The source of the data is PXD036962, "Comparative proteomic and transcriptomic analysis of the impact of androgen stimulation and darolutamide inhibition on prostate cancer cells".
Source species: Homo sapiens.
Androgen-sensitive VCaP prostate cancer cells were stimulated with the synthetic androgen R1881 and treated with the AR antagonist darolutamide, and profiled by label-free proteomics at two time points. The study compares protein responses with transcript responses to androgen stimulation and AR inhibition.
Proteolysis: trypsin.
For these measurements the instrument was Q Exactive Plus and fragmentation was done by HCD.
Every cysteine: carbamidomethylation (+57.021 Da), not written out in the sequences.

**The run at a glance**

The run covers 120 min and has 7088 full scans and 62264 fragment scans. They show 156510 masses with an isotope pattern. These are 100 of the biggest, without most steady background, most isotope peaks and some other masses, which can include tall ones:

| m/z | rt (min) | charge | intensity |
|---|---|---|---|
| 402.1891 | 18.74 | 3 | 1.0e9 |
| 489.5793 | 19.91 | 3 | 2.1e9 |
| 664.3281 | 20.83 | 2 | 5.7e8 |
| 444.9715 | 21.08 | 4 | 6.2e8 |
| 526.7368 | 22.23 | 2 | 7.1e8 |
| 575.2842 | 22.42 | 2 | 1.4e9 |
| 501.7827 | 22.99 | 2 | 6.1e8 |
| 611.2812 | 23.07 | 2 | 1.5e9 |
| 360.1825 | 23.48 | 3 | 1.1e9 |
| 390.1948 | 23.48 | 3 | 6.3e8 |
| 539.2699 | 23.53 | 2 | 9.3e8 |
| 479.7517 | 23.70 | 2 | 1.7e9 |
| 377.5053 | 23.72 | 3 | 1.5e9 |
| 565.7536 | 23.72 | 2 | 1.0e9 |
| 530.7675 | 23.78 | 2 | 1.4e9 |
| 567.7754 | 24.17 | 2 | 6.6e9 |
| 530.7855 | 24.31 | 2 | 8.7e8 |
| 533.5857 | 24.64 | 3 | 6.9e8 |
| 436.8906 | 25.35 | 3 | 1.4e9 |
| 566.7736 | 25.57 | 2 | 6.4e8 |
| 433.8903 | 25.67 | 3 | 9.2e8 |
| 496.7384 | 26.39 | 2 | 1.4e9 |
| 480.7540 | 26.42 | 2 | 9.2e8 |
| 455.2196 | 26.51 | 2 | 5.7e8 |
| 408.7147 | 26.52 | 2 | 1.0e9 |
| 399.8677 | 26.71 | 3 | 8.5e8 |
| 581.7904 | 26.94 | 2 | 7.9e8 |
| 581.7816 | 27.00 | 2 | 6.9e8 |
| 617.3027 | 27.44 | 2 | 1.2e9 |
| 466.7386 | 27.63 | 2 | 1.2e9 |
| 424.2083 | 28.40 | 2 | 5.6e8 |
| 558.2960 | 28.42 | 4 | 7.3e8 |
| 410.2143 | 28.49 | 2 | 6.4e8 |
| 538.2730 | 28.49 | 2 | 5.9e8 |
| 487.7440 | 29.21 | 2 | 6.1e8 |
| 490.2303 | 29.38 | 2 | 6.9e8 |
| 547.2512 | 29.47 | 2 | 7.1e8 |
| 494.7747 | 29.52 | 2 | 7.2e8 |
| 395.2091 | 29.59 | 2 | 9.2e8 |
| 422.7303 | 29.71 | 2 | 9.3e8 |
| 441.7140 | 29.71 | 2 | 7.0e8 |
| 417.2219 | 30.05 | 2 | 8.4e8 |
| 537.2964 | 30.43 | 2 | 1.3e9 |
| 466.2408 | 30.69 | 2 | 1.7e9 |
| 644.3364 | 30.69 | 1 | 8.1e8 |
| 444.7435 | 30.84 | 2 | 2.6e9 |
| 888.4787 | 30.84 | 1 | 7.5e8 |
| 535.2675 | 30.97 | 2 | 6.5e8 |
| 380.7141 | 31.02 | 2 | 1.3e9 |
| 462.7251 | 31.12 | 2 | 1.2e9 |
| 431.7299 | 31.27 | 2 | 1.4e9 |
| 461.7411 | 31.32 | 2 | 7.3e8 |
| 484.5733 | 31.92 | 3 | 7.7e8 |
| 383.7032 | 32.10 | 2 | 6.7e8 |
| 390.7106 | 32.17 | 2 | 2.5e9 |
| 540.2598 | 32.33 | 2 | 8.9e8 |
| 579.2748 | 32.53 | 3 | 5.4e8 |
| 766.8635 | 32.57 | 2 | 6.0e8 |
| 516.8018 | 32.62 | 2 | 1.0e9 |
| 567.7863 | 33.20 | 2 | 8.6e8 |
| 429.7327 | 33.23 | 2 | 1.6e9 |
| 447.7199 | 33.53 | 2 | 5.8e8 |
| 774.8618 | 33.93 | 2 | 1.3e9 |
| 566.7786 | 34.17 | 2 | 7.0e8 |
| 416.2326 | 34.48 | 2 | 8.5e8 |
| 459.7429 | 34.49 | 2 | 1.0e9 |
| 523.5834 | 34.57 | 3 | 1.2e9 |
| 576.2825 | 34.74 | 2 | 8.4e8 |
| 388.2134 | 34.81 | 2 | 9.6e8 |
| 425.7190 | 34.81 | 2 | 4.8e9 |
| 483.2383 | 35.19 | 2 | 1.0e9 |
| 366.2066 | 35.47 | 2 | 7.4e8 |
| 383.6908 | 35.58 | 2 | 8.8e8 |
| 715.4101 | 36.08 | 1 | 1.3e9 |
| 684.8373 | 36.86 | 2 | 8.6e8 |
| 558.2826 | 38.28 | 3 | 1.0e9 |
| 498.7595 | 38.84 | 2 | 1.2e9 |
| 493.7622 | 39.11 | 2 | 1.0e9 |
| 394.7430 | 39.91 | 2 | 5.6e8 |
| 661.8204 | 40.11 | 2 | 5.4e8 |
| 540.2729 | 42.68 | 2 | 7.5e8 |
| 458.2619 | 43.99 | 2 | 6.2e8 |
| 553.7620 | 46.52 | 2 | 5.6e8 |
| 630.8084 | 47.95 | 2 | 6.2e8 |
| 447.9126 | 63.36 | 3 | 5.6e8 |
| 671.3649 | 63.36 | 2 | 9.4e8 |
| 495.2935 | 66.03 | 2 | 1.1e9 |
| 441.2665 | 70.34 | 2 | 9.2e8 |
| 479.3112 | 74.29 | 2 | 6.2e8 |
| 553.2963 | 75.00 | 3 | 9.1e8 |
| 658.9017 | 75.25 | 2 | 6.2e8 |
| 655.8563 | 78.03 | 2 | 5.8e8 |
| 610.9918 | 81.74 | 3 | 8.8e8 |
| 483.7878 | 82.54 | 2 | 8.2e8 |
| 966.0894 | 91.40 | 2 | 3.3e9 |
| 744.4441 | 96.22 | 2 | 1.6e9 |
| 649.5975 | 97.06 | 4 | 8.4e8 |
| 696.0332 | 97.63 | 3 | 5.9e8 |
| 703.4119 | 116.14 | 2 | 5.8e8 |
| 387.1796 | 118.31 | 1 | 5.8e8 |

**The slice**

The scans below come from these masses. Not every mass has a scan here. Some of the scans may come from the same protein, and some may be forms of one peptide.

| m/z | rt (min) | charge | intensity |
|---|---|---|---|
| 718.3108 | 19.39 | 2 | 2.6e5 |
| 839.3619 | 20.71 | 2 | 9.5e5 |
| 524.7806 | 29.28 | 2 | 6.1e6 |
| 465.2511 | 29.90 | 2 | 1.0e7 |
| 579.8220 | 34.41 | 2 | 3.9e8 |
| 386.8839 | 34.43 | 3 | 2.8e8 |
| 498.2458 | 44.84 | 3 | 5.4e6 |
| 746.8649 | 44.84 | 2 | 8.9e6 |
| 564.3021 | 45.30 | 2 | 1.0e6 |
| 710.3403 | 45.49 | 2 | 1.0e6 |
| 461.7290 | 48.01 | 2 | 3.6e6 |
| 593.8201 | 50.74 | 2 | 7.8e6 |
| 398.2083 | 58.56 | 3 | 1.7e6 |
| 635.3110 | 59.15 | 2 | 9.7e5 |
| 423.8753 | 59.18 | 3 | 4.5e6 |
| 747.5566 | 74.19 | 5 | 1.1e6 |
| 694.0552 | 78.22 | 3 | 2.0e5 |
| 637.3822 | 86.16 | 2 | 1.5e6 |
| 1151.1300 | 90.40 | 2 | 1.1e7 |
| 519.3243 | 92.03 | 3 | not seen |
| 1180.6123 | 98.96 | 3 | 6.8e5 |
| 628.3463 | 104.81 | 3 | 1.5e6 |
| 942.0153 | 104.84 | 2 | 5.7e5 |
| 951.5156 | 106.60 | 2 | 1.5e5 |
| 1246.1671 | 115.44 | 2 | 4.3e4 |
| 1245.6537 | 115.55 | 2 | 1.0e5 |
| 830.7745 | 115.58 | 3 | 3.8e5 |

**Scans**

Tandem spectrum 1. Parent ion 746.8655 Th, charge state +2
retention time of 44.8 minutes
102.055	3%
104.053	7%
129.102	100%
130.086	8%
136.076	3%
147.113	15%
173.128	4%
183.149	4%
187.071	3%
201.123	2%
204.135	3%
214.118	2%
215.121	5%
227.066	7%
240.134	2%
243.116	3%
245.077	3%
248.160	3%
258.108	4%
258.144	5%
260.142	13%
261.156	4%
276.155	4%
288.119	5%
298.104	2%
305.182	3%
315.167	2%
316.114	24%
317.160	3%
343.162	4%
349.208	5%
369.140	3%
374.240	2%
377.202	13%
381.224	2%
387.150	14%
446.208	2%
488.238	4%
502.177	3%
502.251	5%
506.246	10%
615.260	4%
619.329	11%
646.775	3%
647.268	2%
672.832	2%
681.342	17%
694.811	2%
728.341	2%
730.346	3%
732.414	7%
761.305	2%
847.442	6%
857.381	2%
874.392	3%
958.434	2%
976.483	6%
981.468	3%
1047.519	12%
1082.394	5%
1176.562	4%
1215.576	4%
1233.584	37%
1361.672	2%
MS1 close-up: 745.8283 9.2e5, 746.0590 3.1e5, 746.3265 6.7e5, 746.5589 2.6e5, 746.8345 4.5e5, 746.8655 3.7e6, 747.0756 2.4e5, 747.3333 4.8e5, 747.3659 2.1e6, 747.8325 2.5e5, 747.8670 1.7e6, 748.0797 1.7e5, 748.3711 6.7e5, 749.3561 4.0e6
Fragment matches:
y1 147.113
y2 276.155
y3 377.202
y4 506.246
y5 619.329
y6 732.414
y7 847.442
y8 976.483
y9 1047.519
y10 1176.562
y11 1233.584
y12 1361.672
y12++ 681.342
b2 260.142
b3 317.160
b4 446.208
b7 761.305
b8 874.392
y1-H2O 129.102
y1-NH3 130.086
y2-H2O 258.144
y4-H2O 488.238
y11-H2O 1215.576
y12-NH3++ 672.832
b2-NH3 243.116
GE internal 187.071
ED-H2O internal 227.066
ED internal 245.077
GEA internal 258.108
AED-H2O internal 298.104
KGE internal 315.167
AED internal 316.114
GEAE internal 387.150
immonium E 102.055
immonium M 104.053
Candidate peptides:
1) MKGEAEDILETEK [confident]
From: Plasminogen receptor (KT) (PLGRKT, Q9HBL7)

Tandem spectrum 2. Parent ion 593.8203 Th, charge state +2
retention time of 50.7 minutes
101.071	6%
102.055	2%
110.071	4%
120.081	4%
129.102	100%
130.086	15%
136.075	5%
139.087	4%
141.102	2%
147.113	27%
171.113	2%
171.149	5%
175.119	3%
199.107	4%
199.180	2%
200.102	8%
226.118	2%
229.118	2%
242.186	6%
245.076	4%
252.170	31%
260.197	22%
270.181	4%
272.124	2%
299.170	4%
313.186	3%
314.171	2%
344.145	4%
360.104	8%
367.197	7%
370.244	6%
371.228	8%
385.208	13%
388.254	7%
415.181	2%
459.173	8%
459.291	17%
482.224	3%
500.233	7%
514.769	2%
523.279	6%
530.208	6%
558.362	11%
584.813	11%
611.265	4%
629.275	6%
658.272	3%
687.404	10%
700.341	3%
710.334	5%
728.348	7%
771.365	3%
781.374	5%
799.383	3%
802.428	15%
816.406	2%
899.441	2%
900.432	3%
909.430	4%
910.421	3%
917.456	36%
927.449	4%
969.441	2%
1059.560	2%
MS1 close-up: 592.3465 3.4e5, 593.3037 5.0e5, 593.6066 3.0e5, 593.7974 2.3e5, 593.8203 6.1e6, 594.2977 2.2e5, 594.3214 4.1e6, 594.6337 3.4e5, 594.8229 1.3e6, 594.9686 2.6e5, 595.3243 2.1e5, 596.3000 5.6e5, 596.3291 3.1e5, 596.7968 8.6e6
Fragment matches:
y1 147.113
y2 260.197
y3 388.254
y4 459.291
y5 558.362
y6 687.404
y7 802.428
y8 917.456
y9++ 523.279
b2 270.181
b3 385.208
b4 500.233
b5 629.275
b6 728.348
b7 799.383
b8 927.449
y1-H2O 129.102
y1-NH3 130.086
y3-H2O 370.244
y3-NH3 371.228
y8-H2O 899.441
y8-NH3 900.432
y9-NH3++ 514.769
b2-H2O 252.170
b3-H2O 367.197
b4-H2O 482.224
b5-H2O 611.265
b6-H2O 710.334
b7-H2O 781.374
b8-H2O 909.430
b8-NH3 910.421
a2 242.186
p-H2O++ 584.813
VA internal 171.113
AQ internal 200.102
EV internal 229.118
DE internal 245.076
VAQ internal 299.170
AQL internal 313.186
DEV internal 344.145
DDE internal 360.104
DEVA internal 415.181
DDEV internal 459.173
immonium Q 101.071
immonium E 102.055
Candidate peptides:
1) (+27.99)-LKDDEVAQLK [probable]
From: L-lactate dehydrogenase B chain (LDHB, P07195)

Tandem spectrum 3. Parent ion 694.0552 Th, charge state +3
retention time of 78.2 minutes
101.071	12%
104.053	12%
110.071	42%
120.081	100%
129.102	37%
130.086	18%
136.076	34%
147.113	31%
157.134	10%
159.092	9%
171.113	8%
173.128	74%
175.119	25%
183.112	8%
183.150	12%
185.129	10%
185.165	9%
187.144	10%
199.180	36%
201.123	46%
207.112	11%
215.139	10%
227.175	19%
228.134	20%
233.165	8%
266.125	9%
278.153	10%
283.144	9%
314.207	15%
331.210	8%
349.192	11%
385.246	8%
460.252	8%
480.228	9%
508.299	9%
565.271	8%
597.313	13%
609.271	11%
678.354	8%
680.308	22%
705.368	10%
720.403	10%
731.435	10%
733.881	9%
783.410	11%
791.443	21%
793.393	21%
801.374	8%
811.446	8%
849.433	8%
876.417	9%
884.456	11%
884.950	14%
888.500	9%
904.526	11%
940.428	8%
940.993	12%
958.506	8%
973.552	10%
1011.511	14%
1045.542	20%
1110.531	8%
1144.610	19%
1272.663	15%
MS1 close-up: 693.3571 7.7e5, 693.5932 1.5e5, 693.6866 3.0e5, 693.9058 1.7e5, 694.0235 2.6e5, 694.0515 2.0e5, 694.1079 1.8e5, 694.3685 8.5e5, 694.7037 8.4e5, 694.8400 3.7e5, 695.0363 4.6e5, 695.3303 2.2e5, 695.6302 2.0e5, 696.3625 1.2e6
Fragment matches: none
Candidate peptides: none found

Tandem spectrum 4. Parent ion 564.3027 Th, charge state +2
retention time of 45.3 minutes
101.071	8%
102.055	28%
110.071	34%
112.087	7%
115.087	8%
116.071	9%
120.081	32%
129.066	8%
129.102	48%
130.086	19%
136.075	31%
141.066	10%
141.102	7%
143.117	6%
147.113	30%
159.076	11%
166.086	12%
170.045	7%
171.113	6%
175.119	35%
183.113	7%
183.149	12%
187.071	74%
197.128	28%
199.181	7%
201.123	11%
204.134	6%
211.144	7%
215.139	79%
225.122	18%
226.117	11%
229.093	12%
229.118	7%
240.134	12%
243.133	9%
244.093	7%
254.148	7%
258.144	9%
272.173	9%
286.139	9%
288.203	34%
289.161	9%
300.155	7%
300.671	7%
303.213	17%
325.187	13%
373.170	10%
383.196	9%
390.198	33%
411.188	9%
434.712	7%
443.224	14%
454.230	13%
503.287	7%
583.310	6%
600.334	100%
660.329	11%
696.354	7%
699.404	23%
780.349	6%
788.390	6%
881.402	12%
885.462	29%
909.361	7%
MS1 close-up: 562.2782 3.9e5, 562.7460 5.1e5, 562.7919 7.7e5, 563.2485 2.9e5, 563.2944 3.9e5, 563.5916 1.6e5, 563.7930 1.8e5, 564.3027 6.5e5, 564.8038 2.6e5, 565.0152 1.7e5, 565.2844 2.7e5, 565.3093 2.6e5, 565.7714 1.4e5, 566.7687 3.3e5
Fragment matches:
y1 147.113
y3 390.198
y4 503.287
y5 600.334
y5++ 300.671
y6 699.404
y8 885.462
b2 243.133
b3 300.155
y1-H2O 129.102
y1-NH3 130.086
y2-H2O 258.144
y3-NH3 373.170
y5-NH3 583.310
b2-H2O 225.122
b4-H2O 411.188
a1 102.055
a2 215.139
GEV internal 286.139
PIN internal 325.187
PINE internal 454.230
Candidate peptides:
1) ELGEVPINEK [confident]
From: High affinity cAMP-specific and IBMX-insensitive 3',5'-cyclic phosphodiesterase 8A (PDE8A, O60658)

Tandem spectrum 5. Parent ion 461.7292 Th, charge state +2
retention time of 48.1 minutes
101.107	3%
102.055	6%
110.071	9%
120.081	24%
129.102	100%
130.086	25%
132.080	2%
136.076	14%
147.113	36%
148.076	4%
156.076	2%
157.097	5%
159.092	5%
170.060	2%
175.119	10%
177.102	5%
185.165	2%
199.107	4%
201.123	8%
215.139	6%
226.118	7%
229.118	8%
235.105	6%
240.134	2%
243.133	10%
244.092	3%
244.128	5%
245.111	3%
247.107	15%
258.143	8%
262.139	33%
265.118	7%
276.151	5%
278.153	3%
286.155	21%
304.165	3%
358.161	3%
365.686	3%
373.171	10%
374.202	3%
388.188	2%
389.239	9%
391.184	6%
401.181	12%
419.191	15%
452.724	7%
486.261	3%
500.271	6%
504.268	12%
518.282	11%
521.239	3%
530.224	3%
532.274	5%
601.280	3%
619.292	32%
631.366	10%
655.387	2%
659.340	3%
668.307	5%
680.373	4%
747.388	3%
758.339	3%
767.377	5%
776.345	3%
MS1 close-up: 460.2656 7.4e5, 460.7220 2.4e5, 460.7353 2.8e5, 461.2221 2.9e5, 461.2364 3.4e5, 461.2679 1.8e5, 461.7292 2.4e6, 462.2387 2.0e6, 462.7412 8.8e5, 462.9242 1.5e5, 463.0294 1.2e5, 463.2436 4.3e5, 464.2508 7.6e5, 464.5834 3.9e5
Fragment matches:
y1 147.113
y2 262.139
y3 391.184
y4 504.268
y5 619.292
y6 747.388
y6++ 374.202
b2 304.165
b3 419.191
b4 532.274
b6 776.345
y1-H2O 129.102
y1-NH3 130.086
y2-H2O 244.128
y2-NH3 245.111
y3-H2O 373.171
y5-H2O 601.280
y6-NH3++ 365.686
b2-H2O 286.155
b3-H2O 401.181
b6-H2O 758.339
a1 148.076
p-H2O++ 452.724
DL-CO internal 201.123
LE-CO internal 215.139
DL internal 229.118
LE internal 243.133
DLE internal 358.161
immonium K 101.107
immonium E 102.055
immonium F 120.081
Candidate peptides:
1) (+27.99)-FKDLEDK [probable]
From: Ubiquitin carboxyl-terminal hydrolase 14 (USP14, P54578)

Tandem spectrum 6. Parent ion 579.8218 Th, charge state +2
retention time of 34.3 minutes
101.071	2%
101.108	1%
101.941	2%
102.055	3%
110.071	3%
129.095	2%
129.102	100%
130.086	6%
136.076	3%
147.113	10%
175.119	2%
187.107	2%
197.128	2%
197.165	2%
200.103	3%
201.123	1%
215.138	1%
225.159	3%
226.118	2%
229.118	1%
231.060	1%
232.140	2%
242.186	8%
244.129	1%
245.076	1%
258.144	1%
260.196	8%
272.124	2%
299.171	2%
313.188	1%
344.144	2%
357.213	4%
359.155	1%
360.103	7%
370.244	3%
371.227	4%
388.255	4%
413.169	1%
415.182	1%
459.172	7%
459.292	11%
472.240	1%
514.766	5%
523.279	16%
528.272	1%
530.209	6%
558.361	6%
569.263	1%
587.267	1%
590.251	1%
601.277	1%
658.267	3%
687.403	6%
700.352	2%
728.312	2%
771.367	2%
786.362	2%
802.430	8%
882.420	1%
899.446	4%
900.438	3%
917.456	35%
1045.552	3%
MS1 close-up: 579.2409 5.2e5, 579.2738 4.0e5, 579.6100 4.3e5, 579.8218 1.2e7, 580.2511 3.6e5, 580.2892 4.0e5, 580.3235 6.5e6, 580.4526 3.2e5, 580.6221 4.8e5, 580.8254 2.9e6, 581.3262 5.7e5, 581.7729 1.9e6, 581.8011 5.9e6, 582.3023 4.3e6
Against scan 2, this peptide measures about 28.00 Da lighter. The peaks in common include scan 2's y2, y3, y4, y5, y6, y7, y8 and y9++. Shifted by that mass: that scan's b2 to 242.186, b3 to 357.213, b4 to 472.240, b5 to 601.277, b6 to 700.352.
Fragment matches:
y1 147.113
y2 260.196
y3 388.255
y4 459.292
y5 558.361
y6 687.403
y7 802.430
y8 917.456
y9 1045.552
y9++ 523.279
b2 242.186
b3 357.213
b4 472.240
b5 601.277
b6 700.352
b8 899.446
y1-H2O 129.102
y1-NH3 130.086
y3-H2O 370.244
y3-NH3 371.227
y8-NH3 900.438
y9-NH3++ 514.766
b2-NH3 225.159
b8-NH3 882.420
AQ internal 200.103
EV-CO internal 201.123
EV internal 229.118
DD internal 231.060
KD internal 244.129
DE internal 245.076
VAQ internal 299.171
AQL internal 313.188
DEV internal 344.144
KDD internal 359.155
DDE internal 360.103
DEVA internal 415.182
DDEV internal 459.172
immonium Q 101.071
immonium K 101.108
immonium E 102.055
Candidate peptides:
1) LKDDEVAQLK [confident]
From: L-lactate dehydrogenase B chain (LDHB, P07195)

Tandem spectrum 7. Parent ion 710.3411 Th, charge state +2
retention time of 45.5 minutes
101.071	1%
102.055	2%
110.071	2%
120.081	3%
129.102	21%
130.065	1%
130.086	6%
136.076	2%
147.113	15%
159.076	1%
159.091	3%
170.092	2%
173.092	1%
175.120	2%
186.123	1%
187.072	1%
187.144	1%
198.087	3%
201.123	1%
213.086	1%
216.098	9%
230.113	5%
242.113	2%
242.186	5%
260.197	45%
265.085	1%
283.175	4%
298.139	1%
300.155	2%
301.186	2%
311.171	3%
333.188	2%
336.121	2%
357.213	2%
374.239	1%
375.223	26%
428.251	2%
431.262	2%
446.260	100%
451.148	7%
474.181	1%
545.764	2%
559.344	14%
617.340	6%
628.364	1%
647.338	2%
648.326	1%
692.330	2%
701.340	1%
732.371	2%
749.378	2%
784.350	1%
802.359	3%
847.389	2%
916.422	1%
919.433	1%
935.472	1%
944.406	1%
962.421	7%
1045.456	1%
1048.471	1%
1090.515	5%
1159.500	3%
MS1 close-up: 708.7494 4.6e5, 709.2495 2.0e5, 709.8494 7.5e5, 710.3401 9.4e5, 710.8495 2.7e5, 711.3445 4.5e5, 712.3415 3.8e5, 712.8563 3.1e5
Fragment matches:
y1 147.113
y2 260.197
y3 374.239
y4 431.262
y5 617.340
y6 732.371
y7 847.389
y8 962.421
y9 1090.515
y9++ 545.764
b3 216.098
b8 802.359
b10 1045.456
b11 1159.500
y1-H2O 129.102
y1-NH3 130.086
y2-H2O 242.186
y3-NH3 357.213
y8-H2O 944.406
b3-H2O 198.087
b4-H2O 311.171
b8-H2O 784.350
p-NH3++ 701.340
KDDD internal 474.181
immonium W 159.091
Candidate peptides:
1) GGTLKDDDWGNIK isolated at M+1 [likely]
From: Ubiquitin carboxyl-terminal hydrolase 14 (USP14, P54578), if the peptide is right

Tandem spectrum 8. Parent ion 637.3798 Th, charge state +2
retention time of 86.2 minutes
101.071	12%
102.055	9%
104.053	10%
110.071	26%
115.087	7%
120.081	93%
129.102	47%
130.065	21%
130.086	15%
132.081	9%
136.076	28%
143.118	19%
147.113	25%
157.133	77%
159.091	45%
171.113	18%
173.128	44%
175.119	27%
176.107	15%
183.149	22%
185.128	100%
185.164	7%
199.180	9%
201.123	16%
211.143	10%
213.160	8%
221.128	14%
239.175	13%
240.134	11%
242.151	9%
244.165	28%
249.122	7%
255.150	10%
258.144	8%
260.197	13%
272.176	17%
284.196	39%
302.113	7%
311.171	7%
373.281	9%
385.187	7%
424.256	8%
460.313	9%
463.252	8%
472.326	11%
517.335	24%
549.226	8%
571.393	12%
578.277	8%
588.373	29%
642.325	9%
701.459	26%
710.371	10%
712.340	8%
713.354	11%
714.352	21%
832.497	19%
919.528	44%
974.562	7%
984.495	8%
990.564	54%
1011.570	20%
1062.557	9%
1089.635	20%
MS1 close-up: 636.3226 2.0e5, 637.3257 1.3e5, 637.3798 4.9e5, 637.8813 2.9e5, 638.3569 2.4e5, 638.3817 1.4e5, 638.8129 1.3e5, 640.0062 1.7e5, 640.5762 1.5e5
Fragment matches:
y1 147.113
y2 260.197
y3 373.281
y4 460.313
y5 517.335
y6 588.373
y7 701.459
y8 832.497
y9 919.528
y10 990.564
y11 1089.635
b2 185.128
b3 284.196
y1-H2O 129.102
y1-NH3 130.086
b5-H2O 424.256
a2 157.133
VA-CO internal 143.118
VA internal 171.113
SL-CO internal 173.128
LV-CO internal 185.164
SL internal 201.123
LV internal 213.160
VAS-H2O internal 240.134
LAG internal 242.151
VAS internal 258.144
immonium M 104.053
Candidate peptides:
1) ALVASMLAGSLLK [confident]
From: Acyl-coenzyme A diphosphatase FITM2 (FITM2, Q8N6M3)

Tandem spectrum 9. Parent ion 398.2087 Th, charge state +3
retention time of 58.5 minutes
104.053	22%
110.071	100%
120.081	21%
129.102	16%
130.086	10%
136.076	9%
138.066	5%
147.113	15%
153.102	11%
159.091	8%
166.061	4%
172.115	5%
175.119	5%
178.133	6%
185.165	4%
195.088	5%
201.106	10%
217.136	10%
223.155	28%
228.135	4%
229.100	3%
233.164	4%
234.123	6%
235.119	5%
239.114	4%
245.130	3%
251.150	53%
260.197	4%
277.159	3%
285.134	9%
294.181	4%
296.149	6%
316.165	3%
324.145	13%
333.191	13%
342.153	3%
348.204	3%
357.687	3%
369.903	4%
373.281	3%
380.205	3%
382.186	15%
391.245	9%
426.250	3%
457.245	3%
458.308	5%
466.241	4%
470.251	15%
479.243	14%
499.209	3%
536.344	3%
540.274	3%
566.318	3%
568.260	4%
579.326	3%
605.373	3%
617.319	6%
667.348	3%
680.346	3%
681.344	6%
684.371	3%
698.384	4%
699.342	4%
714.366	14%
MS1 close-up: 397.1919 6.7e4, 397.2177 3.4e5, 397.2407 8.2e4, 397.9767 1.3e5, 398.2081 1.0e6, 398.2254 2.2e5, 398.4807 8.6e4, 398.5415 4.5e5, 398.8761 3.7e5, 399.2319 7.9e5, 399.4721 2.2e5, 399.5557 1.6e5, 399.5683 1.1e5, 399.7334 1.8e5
Fragment matches:
y1 147.113
y2 333.191
y3 470.251
y4 617.319
y5 714.366
y5++ 357.687
b2 251.150
b3 348.204
b4 479.243
y1-H2O 129.102
y1-NH3 130.086
y2-NH3 316.165
a2 223.155
PM-CO internal 201.106
PM internal 229.100
PF internal 245.130
FH internal 285.134
HW-CO internal 296.149
HW internal 324.145
PFH internal 382.186
immonium M 104.053
immonium H 110.071
immonium F 120.081
immonium W 159.091
Candidate peptides:
1) HLPMPFHWK [confident]
From: Signal transducer and activator of transcription 6 (STAT6, P42226)

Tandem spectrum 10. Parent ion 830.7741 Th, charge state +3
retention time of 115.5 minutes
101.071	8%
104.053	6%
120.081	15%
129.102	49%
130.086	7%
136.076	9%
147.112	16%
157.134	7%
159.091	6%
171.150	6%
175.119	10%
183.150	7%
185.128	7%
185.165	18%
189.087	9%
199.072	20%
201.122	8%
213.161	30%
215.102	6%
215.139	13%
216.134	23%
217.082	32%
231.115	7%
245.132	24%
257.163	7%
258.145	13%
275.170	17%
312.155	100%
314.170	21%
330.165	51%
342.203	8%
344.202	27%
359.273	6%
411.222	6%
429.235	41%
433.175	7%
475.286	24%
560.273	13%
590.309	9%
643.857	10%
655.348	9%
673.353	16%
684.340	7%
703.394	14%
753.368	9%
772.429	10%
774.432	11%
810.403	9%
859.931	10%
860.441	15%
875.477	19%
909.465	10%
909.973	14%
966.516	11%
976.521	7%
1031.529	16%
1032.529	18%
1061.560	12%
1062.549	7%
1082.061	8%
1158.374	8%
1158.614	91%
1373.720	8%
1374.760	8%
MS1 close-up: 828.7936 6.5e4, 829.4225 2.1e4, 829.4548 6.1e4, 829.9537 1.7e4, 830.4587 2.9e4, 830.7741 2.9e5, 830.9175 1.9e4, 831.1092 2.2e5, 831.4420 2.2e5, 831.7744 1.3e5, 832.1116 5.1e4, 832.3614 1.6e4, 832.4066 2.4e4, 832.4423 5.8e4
Fragment matches:
y1 147.112
y2 275.170
y4 475.286
y5 590.309
y6 703.394
y7 774.432
y8 875.477
y9 1061.560
y10 1158.614
y11++ 643.857
y12 1373.720
y14++ 810.403
y15++ 859.931
y16++ 909.465
y18++ 1031.529
b2 217.082
b3 330.165
b4 429.235
b5 560.273
b6 673.353
b7 772.429
y1-H2O 129.102
y1-NH3 130.086
y2-NH3 258.145
b2-H2O 199.072
b3-H2O 312.155
b4-H2O 411.222
b6-H2O 655.348
a2 189.087
AL-CO internal 157.134
AL internal 185.128
LV-CO internal 185.165
SL internal 201.122
LV internal 213.161
VD internal 215.102
TL internal 215.139
SK internal 216.134
VM internal 231.115
ML internal 245.132
VVD internal 314.170
VDMS internal 433.175
immonium Q 101.071
immonium M 104.053
immonium W 159.091
y16++ 13C 909.973
Candidate peptides:
1) DTLVMLVVDMSKPWTALDSLQK [confident]
From: Cytoplasmic dynein 1 light intermediate chain 1 (DYNC1LI1, Q9Y6G9)

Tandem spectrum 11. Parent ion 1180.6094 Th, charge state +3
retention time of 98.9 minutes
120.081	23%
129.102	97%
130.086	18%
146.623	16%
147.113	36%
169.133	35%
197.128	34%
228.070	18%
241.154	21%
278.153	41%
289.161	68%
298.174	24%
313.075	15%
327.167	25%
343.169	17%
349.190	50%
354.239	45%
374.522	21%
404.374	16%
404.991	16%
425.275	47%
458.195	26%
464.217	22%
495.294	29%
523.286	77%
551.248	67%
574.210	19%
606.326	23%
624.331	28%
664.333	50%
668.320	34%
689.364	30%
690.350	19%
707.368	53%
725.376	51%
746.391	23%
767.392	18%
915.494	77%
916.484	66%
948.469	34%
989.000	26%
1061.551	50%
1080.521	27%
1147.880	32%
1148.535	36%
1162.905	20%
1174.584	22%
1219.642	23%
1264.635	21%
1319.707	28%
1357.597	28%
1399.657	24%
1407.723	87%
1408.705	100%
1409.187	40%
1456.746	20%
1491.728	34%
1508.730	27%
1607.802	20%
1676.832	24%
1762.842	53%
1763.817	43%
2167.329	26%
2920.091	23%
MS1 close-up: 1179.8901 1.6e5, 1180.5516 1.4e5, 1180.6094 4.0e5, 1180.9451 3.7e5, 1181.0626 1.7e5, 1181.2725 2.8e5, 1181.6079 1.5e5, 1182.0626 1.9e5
Fragment matches: none
Candidate peptides: unknown

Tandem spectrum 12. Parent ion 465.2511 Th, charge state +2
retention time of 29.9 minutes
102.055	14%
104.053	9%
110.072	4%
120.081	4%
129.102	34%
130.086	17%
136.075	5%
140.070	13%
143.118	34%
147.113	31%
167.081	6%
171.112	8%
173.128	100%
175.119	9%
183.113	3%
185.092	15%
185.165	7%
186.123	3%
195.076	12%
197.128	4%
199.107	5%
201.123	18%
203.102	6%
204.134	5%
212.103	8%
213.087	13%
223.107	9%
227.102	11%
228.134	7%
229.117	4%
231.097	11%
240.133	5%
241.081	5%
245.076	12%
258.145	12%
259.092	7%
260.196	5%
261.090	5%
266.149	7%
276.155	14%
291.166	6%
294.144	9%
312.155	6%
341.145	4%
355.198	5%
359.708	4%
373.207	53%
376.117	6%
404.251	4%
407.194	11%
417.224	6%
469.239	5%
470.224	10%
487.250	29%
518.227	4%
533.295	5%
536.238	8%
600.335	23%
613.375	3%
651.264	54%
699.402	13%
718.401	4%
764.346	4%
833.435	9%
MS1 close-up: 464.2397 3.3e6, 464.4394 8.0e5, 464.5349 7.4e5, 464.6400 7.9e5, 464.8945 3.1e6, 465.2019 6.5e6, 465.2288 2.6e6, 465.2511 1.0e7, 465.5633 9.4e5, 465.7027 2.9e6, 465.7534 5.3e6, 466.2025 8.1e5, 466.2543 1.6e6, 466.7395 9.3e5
Fragment matches:
y1 147.113
y2 276.155
y3 373.207
y4 487.250
y5 600.335
y6 699.402
b2 231.097
y1-H2O 129.102
y1-NH3 130.086
y2-H2O 258.145
y3-H2O 355.198
y4-H2O 469.239
y4-NH3 470.224
b2-H2O 213.087
b3-H2O 312.155
a1 102.055
a2 203.102
NPE internal 341.145
Candidate peptides:
1) ETVINPEK [confident]
From: Tandem C2 domains nuclear protein (TC2N, Q8N9U0)

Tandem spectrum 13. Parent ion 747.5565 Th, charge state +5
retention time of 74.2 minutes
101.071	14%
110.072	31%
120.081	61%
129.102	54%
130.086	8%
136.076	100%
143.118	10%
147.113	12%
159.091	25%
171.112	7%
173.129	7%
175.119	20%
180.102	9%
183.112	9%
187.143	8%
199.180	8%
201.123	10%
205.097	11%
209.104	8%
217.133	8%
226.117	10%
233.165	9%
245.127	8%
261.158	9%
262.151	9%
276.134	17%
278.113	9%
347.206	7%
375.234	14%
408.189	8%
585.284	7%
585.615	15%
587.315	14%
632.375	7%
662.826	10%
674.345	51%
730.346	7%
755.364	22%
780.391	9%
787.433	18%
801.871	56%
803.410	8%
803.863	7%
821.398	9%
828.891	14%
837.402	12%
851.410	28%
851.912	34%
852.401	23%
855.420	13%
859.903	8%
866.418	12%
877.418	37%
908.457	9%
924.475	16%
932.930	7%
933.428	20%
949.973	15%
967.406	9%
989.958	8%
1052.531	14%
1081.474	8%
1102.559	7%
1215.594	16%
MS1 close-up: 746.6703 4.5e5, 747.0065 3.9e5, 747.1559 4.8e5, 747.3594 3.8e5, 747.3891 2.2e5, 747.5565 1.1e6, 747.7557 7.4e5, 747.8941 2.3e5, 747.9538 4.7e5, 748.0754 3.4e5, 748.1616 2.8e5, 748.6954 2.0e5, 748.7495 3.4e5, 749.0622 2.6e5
Fragment matches:
y1 175.119
y2 262.151
y3 375.234
y5 587.315
y6 674.345
y7 787.433
y8 924.475
y9 1052.531
y10 1215.594
y12++ 755.364
y13++ 828.891
y14++ 877.418
y14+++ 585.284
b13++ 662.826
b15++ 801.871
b16++ 851.410
b17++ 932.930
b18++ 989.958
y2-NH3 245.127
LS-CO internal 173.129
LS-H2O internal 183.112
LS internal 201.123
YN internal 278.113
PFY internal 408.189
immonium Q 101.071
immonium H 110.072
immonium F 120.081
immonium Y 136.076
y14+++ 13C 585.615
b16++ 13C 851.912
b17++ 13C 933.428
Candidate peptides:
1) KVELSSSSQHGPSYDVYNPFYMYQHISPDLSR isolated at M+2 [confident]
From: Tandem C2 domains nuclear protein (TC2N, Q8N9U0)

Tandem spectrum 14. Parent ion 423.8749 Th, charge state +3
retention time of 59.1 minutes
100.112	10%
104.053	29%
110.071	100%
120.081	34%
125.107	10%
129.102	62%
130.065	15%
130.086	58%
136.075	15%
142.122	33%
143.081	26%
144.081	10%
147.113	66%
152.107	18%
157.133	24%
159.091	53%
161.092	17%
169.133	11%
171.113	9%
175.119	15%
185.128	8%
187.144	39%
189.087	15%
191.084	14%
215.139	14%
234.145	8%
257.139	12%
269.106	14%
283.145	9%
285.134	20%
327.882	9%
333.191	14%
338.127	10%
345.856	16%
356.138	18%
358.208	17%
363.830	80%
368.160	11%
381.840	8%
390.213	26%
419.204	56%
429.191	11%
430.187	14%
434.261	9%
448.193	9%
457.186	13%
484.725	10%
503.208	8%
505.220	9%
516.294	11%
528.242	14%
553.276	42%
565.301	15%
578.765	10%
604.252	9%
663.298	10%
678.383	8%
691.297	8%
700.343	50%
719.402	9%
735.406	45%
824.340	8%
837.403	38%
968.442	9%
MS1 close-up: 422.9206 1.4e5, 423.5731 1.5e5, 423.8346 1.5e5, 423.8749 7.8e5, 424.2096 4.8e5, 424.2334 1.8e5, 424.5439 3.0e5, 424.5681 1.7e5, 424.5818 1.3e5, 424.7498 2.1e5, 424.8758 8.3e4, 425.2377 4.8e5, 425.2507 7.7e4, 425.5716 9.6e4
Fragment matches:
y1 147.113
y2 333.191
y3 390.213
y4 553.276
y5 700.343
y6 837.403
y6++ 419.204
y7 968.442
y7++ 484.725
y8++ 528.242
y9++ 578.765
b2 215.139
y1-H2O 129.102
y1-NH3 130.086
a2 187.144
TS-CO internal 161.092
TS internal 189.087
HF-CO internal 257.139
MH internal 269.106
HF internal 285.134
SMH-H2O internal 338.127
SMH internal 356.138
FYG internal 368.160
HFY internal 448.193
TSMH internal 457.186
SMHF internal 503.208
HFYG internal 505.220
immonium M 104.053
immonium H 110.071
immonium F 120.081
immonium Y 136.075
immonium W 159.091
Candidate peptides:
1) LTSMHFYGWK [confident]
From: Ribonucleoside-diphosphate reductase large subunit (RRM1, P23921)

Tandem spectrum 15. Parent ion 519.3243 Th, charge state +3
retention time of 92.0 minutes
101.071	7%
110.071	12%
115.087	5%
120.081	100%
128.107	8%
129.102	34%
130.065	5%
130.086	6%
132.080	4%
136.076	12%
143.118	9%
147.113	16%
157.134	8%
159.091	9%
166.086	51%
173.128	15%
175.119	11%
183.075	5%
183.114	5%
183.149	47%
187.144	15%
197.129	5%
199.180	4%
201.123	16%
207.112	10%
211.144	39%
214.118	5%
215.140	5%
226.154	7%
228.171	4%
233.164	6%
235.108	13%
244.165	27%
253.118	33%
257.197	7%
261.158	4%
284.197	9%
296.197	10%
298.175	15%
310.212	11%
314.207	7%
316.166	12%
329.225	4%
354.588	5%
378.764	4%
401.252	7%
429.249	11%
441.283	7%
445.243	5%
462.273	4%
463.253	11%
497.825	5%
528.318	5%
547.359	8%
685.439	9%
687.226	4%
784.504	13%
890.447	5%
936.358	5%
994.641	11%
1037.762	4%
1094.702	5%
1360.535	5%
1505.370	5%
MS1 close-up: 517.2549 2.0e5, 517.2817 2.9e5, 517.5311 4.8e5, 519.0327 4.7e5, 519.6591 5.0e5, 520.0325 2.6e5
Fragment matches:
y1 166.086
y2 253.118
y4 463.253
b2 257.197
b2++ 129.102
b6 685.439
b7 784.504
b8++ 441.283
b9 994.641
b9++ 497.825
b10++ 547.359
y2-H2O 235.108
y4-H2O 445.243
PLS internal 298.175
LVP internal 310.212
PAF internal 316.166
PAFL internal 429.249
PAFLV internal 528.318
immonium F 120.081
Candidate peptides:
1) KKPAFLVPIVPLSF [confident]
From: Plasminogen receptor (KT) (PLGRKT, Q9HBL7)

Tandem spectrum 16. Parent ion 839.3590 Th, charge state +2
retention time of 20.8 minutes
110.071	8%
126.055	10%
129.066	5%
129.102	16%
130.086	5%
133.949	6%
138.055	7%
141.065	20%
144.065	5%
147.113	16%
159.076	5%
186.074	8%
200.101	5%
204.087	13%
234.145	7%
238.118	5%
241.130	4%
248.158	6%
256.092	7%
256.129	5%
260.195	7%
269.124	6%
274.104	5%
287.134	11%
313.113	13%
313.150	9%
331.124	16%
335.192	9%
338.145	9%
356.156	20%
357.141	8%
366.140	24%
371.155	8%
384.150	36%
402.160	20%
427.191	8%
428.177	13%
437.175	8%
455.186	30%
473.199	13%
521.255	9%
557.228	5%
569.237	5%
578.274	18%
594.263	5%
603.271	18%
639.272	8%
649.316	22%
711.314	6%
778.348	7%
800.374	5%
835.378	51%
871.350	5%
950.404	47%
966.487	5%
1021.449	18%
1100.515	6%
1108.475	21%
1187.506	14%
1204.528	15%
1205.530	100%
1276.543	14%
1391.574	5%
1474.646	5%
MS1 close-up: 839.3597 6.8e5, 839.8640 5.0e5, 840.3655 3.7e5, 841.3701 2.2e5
Fragment matches:
y1 147.113
y2 248.158
y3 335.192
y5 521.255
y6 578.274
y7 649.316
y8 778.348
y9 835.378
y10 950.404
y11 1021.449
y12 1108.475
y13 1205.530
y13++ 603.271
y15 1391.574
b2 129.066
b4 287.134
b5 402.160
b6 473.199
y1-H2O 129.102
y1-NH3 130.086
y13-H2O 1187.506
y13-H2O++ 594.263
b4-H2O 269.124
b5-H2O 384.150
b6-H2O 455.186
b8-H2O 639.272
GT-H2O internal 141.065
GT internal 159.076
APS-H2O internal 238.118
GTD-H2O internal 256.092
APS internal 256.129
GTD internal 274.104
GGTD internal 331.124
DAPS internal 371.155
PSAN(+0.98)G internal 428.177
Candidate peptides:
1) AGGTDAPSAN(+0.98)GEAGGESTK [confident]
From: DnaJ homolog subfamily B member 12 (DNAJB12, Q9NXW2)

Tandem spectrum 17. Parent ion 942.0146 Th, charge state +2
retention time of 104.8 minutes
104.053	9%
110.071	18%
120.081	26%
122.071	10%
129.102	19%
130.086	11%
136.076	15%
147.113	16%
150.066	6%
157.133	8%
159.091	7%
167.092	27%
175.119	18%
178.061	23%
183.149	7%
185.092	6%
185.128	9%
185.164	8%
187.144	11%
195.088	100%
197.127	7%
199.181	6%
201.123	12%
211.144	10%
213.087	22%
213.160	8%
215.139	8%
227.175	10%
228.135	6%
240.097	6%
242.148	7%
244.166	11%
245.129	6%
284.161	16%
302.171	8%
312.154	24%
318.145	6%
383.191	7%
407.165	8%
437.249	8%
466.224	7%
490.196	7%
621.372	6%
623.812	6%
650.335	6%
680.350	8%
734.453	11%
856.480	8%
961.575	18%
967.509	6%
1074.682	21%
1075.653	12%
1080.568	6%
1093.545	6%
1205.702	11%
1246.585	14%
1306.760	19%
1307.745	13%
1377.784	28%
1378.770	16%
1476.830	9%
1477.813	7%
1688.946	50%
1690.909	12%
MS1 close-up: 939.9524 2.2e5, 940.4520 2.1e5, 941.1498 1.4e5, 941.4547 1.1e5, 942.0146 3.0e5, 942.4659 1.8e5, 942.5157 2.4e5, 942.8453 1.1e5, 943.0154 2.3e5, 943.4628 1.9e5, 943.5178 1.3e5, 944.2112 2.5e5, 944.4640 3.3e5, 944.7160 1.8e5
Fragment matches:
y1 175.119
y3 437.249
y5 621.372
y6 734.453
y8 961.575
y9 1074.682
y10 1205.702
y11 1306.760
y12 1377.784
y15 1688.946
b2 195.088
b4 407.165
b16-H2O 1690.909
a2 167.092
LA-CO internal 157.133
PD-CO internal 185.092
LA internal 185.128
LV-CO internal 185.164
IL-CO internal 199.181
PD internal 213.087
LV internal 213.160
IL internal 227.175
LN internal 228.135
ML internal 245.129
PDV internal 312.154
PDVA internal 383.191
immonium M 104.053
immonium H 110.071
immonium Y 136.076
Candidate peptides:
1) GHPDVATMLNILALVYR [confident]
From: Kinesin light chain 4 (KLC4, Q9NSK0)

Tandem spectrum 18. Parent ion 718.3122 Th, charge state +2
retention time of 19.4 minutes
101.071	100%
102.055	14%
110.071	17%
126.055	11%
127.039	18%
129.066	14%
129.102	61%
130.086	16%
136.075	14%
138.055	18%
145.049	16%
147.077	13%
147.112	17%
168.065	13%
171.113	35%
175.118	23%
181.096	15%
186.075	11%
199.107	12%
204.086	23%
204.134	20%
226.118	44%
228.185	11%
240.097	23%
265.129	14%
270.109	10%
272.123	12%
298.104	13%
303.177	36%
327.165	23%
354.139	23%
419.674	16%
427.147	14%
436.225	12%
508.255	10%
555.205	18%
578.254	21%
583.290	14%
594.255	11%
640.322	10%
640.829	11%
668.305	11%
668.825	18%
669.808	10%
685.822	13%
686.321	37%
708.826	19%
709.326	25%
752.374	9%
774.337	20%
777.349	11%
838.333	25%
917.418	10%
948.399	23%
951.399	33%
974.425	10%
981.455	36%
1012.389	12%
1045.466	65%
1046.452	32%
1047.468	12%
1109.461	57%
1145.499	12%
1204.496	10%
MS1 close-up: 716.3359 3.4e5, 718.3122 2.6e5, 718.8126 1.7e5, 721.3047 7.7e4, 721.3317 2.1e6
Fragment matches:
y1 147.112
y2 204.134
y5 594.255
y7 838.333
y7++ 419.674
y9 1012.389
y10 1109.461
b2 199.107
b3 327.165
y1-H2O 129.102
y1-NH3 130.086
y10-CH4SO 1045.466
b2-H2O 181.096
a2 171.113
immonium Q 101.071
Candidate peptides:
1) TPQPSSPM(+15.99)DQM(+15.99)GK [confident]
From: AT-rich interactive domain-containing protein 1A (ARID1A, O14497)

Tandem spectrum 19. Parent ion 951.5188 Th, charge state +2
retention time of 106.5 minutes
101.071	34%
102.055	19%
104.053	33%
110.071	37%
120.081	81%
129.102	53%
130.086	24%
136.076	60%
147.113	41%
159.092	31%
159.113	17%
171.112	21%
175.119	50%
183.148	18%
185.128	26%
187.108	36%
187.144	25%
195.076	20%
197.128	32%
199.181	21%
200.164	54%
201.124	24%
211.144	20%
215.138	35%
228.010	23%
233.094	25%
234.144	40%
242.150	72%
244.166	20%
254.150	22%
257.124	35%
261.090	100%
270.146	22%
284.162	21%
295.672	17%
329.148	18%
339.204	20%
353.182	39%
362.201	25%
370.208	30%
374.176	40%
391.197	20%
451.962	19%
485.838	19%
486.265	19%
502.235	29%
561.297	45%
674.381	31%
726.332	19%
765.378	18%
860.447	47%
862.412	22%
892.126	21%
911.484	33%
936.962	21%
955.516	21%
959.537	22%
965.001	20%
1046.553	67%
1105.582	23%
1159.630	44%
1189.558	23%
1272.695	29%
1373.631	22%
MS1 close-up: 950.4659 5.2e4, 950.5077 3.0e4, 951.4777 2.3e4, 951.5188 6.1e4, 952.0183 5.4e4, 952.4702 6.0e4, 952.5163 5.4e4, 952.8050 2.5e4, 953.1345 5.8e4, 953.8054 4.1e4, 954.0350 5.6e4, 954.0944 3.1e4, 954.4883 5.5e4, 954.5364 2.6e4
Fragment matches:
y1 147.113
y2 234.144
y3 362.201
y5 561.297
y6 674.381
y7 860.447
y8 959.537
y9 1046.553
y10 1159.630
b2 261.090
b3 374.176
b4 502.235
y1-H2O 129.102
y1-NH3 130.086
a2 233.094
LQQ internal 370.208
immonium Q 101.071
immonium E 102.055
immonium M 104.053
immonium W 159.092
Candidate peptides:
1) MELQQLISVWIQAQSK [probable]
From: Alpha-catulin (CTNNAL1, Q9UBT7)

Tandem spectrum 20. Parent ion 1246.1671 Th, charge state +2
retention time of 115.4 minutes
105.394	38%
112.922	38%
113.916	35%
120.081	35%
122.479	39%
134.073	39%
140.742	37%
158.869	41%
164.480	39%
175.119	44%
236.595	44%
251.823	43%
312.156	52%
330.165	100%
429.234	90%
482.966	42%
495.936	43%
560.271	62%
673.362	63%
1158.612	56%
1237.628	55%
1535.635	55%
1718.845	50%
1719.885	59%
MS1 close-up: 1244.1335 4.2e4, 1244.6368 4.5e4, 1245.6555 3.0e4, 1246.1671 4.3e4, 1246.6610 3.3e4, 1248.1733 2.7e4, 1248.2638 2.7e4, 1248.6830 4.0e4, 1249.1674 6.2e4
Fragment matches:
y10 1158.612
y15 1718.845
b3 330.165
b4 429.234
b5 560.271
b6 673.362
b3-H2O 312.156
Candidate peptides:
1) DTLVMLVVDMSKPWTALDSLQK isolated at M+1 [probable]
From: Cytoplasmic dynein 1 light intermediate chain 1 (DYNC1LI1, Q9Y6G9)

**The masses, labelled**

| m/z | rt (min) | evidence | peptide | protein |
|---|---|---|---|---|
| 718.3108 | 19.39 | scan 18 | TPQPSSPM(+15.99)DQM(+15.99)GK | ARID1A |
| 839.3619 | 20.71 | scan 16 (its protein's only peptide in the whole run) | AGGTDAPSAN(+0.98)GEAGGESTK | DNAJB12 (rests on one peptide) |
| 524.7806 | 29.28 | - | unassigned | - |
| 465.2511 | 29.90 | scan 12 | ETVINPEK | TC2N |
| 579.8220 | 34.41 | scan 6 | LKDDEVAQLK | LDHB |
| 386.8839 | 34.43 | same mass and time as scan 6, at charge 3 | LKDDEVAQLK | LDHB |
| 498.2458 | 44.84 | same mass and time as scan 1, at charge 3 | MKGEAEDILETEK | PLGRKT |
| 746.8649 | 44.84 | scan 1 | MKGEAEDILETEK | PLGRKT |
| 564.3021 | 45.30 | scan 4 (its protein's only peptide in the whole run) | ELGEVPINEK | PDE8A (rests on one peptide) |
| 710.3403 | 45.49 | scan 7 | GGTLKDDDWGNIK isolated at M+1 (uncertain) | USP14, if the peptide is right |
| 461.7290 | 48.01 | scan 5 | (+27.99)-FKDLEDK | USP14 |
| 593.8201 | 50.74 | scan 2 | (+27.99)-LKDDEVAQLK | LDHB |
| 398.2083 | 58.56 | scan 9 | HLPMPFHWK | STAT6 |
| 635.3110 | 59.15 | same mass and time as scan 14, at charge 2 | LTSMHFYGWK | RRM1 |
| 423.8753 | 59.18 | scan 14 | LTSMHFYGWK | RRM1 |
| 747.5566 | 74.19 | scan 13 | KVELSSSSQHGPSYDVYNPFYMYQHISPDLSR isolated at M+2 | TC2N |
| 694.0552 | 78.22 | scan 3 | unassigned | - |
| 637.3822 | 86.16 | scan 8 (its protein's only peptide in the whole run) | ALVASMLAGSLLK | FITM2 (rests on one peptide) |
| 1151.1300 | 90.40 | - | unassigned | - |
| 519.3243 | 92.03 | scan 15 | KKPAFLVPIVPLSF | PLGRKT |
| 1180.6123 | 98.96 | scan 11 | unassigned | - |
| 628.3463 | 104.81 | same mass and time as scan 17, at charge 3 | GHPDVATMLNILALVYR | KLC4 |
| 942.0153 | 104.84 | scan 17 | GHPDVATMLNILALVYR | KLC4 |
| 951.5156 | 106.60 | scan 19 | MELQQLISVWIQAQSK | CTNNAL1 |
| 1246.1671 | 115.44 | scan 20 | DTLVMLVVDMSKPWTALDSLQK isolated at M+1 | DYNC1LI1 |
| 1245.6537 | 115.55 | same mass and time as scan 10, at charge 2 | DTLVMLVVDMSKPWTALDSLQK | DYNC1LI1 |
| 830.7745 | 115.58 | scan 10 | DTLVMLVVDMSKPWTALDSLQK | DYNC1LI1 |

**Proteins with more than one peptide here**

- Scans 1 and 15: 2 peptides of Plasminogen receptor (KT) (PLGRKT, Q9HBL7). These scans cover residues 76-89 and 106-118 of its 147 residues.
- Scans 12 and 13: 2 peptides of Tandem C2 domains nuclear protein (TC2N, Q8N9U0). These scans cover residues 111-142 and 472-479 of its 490 residues.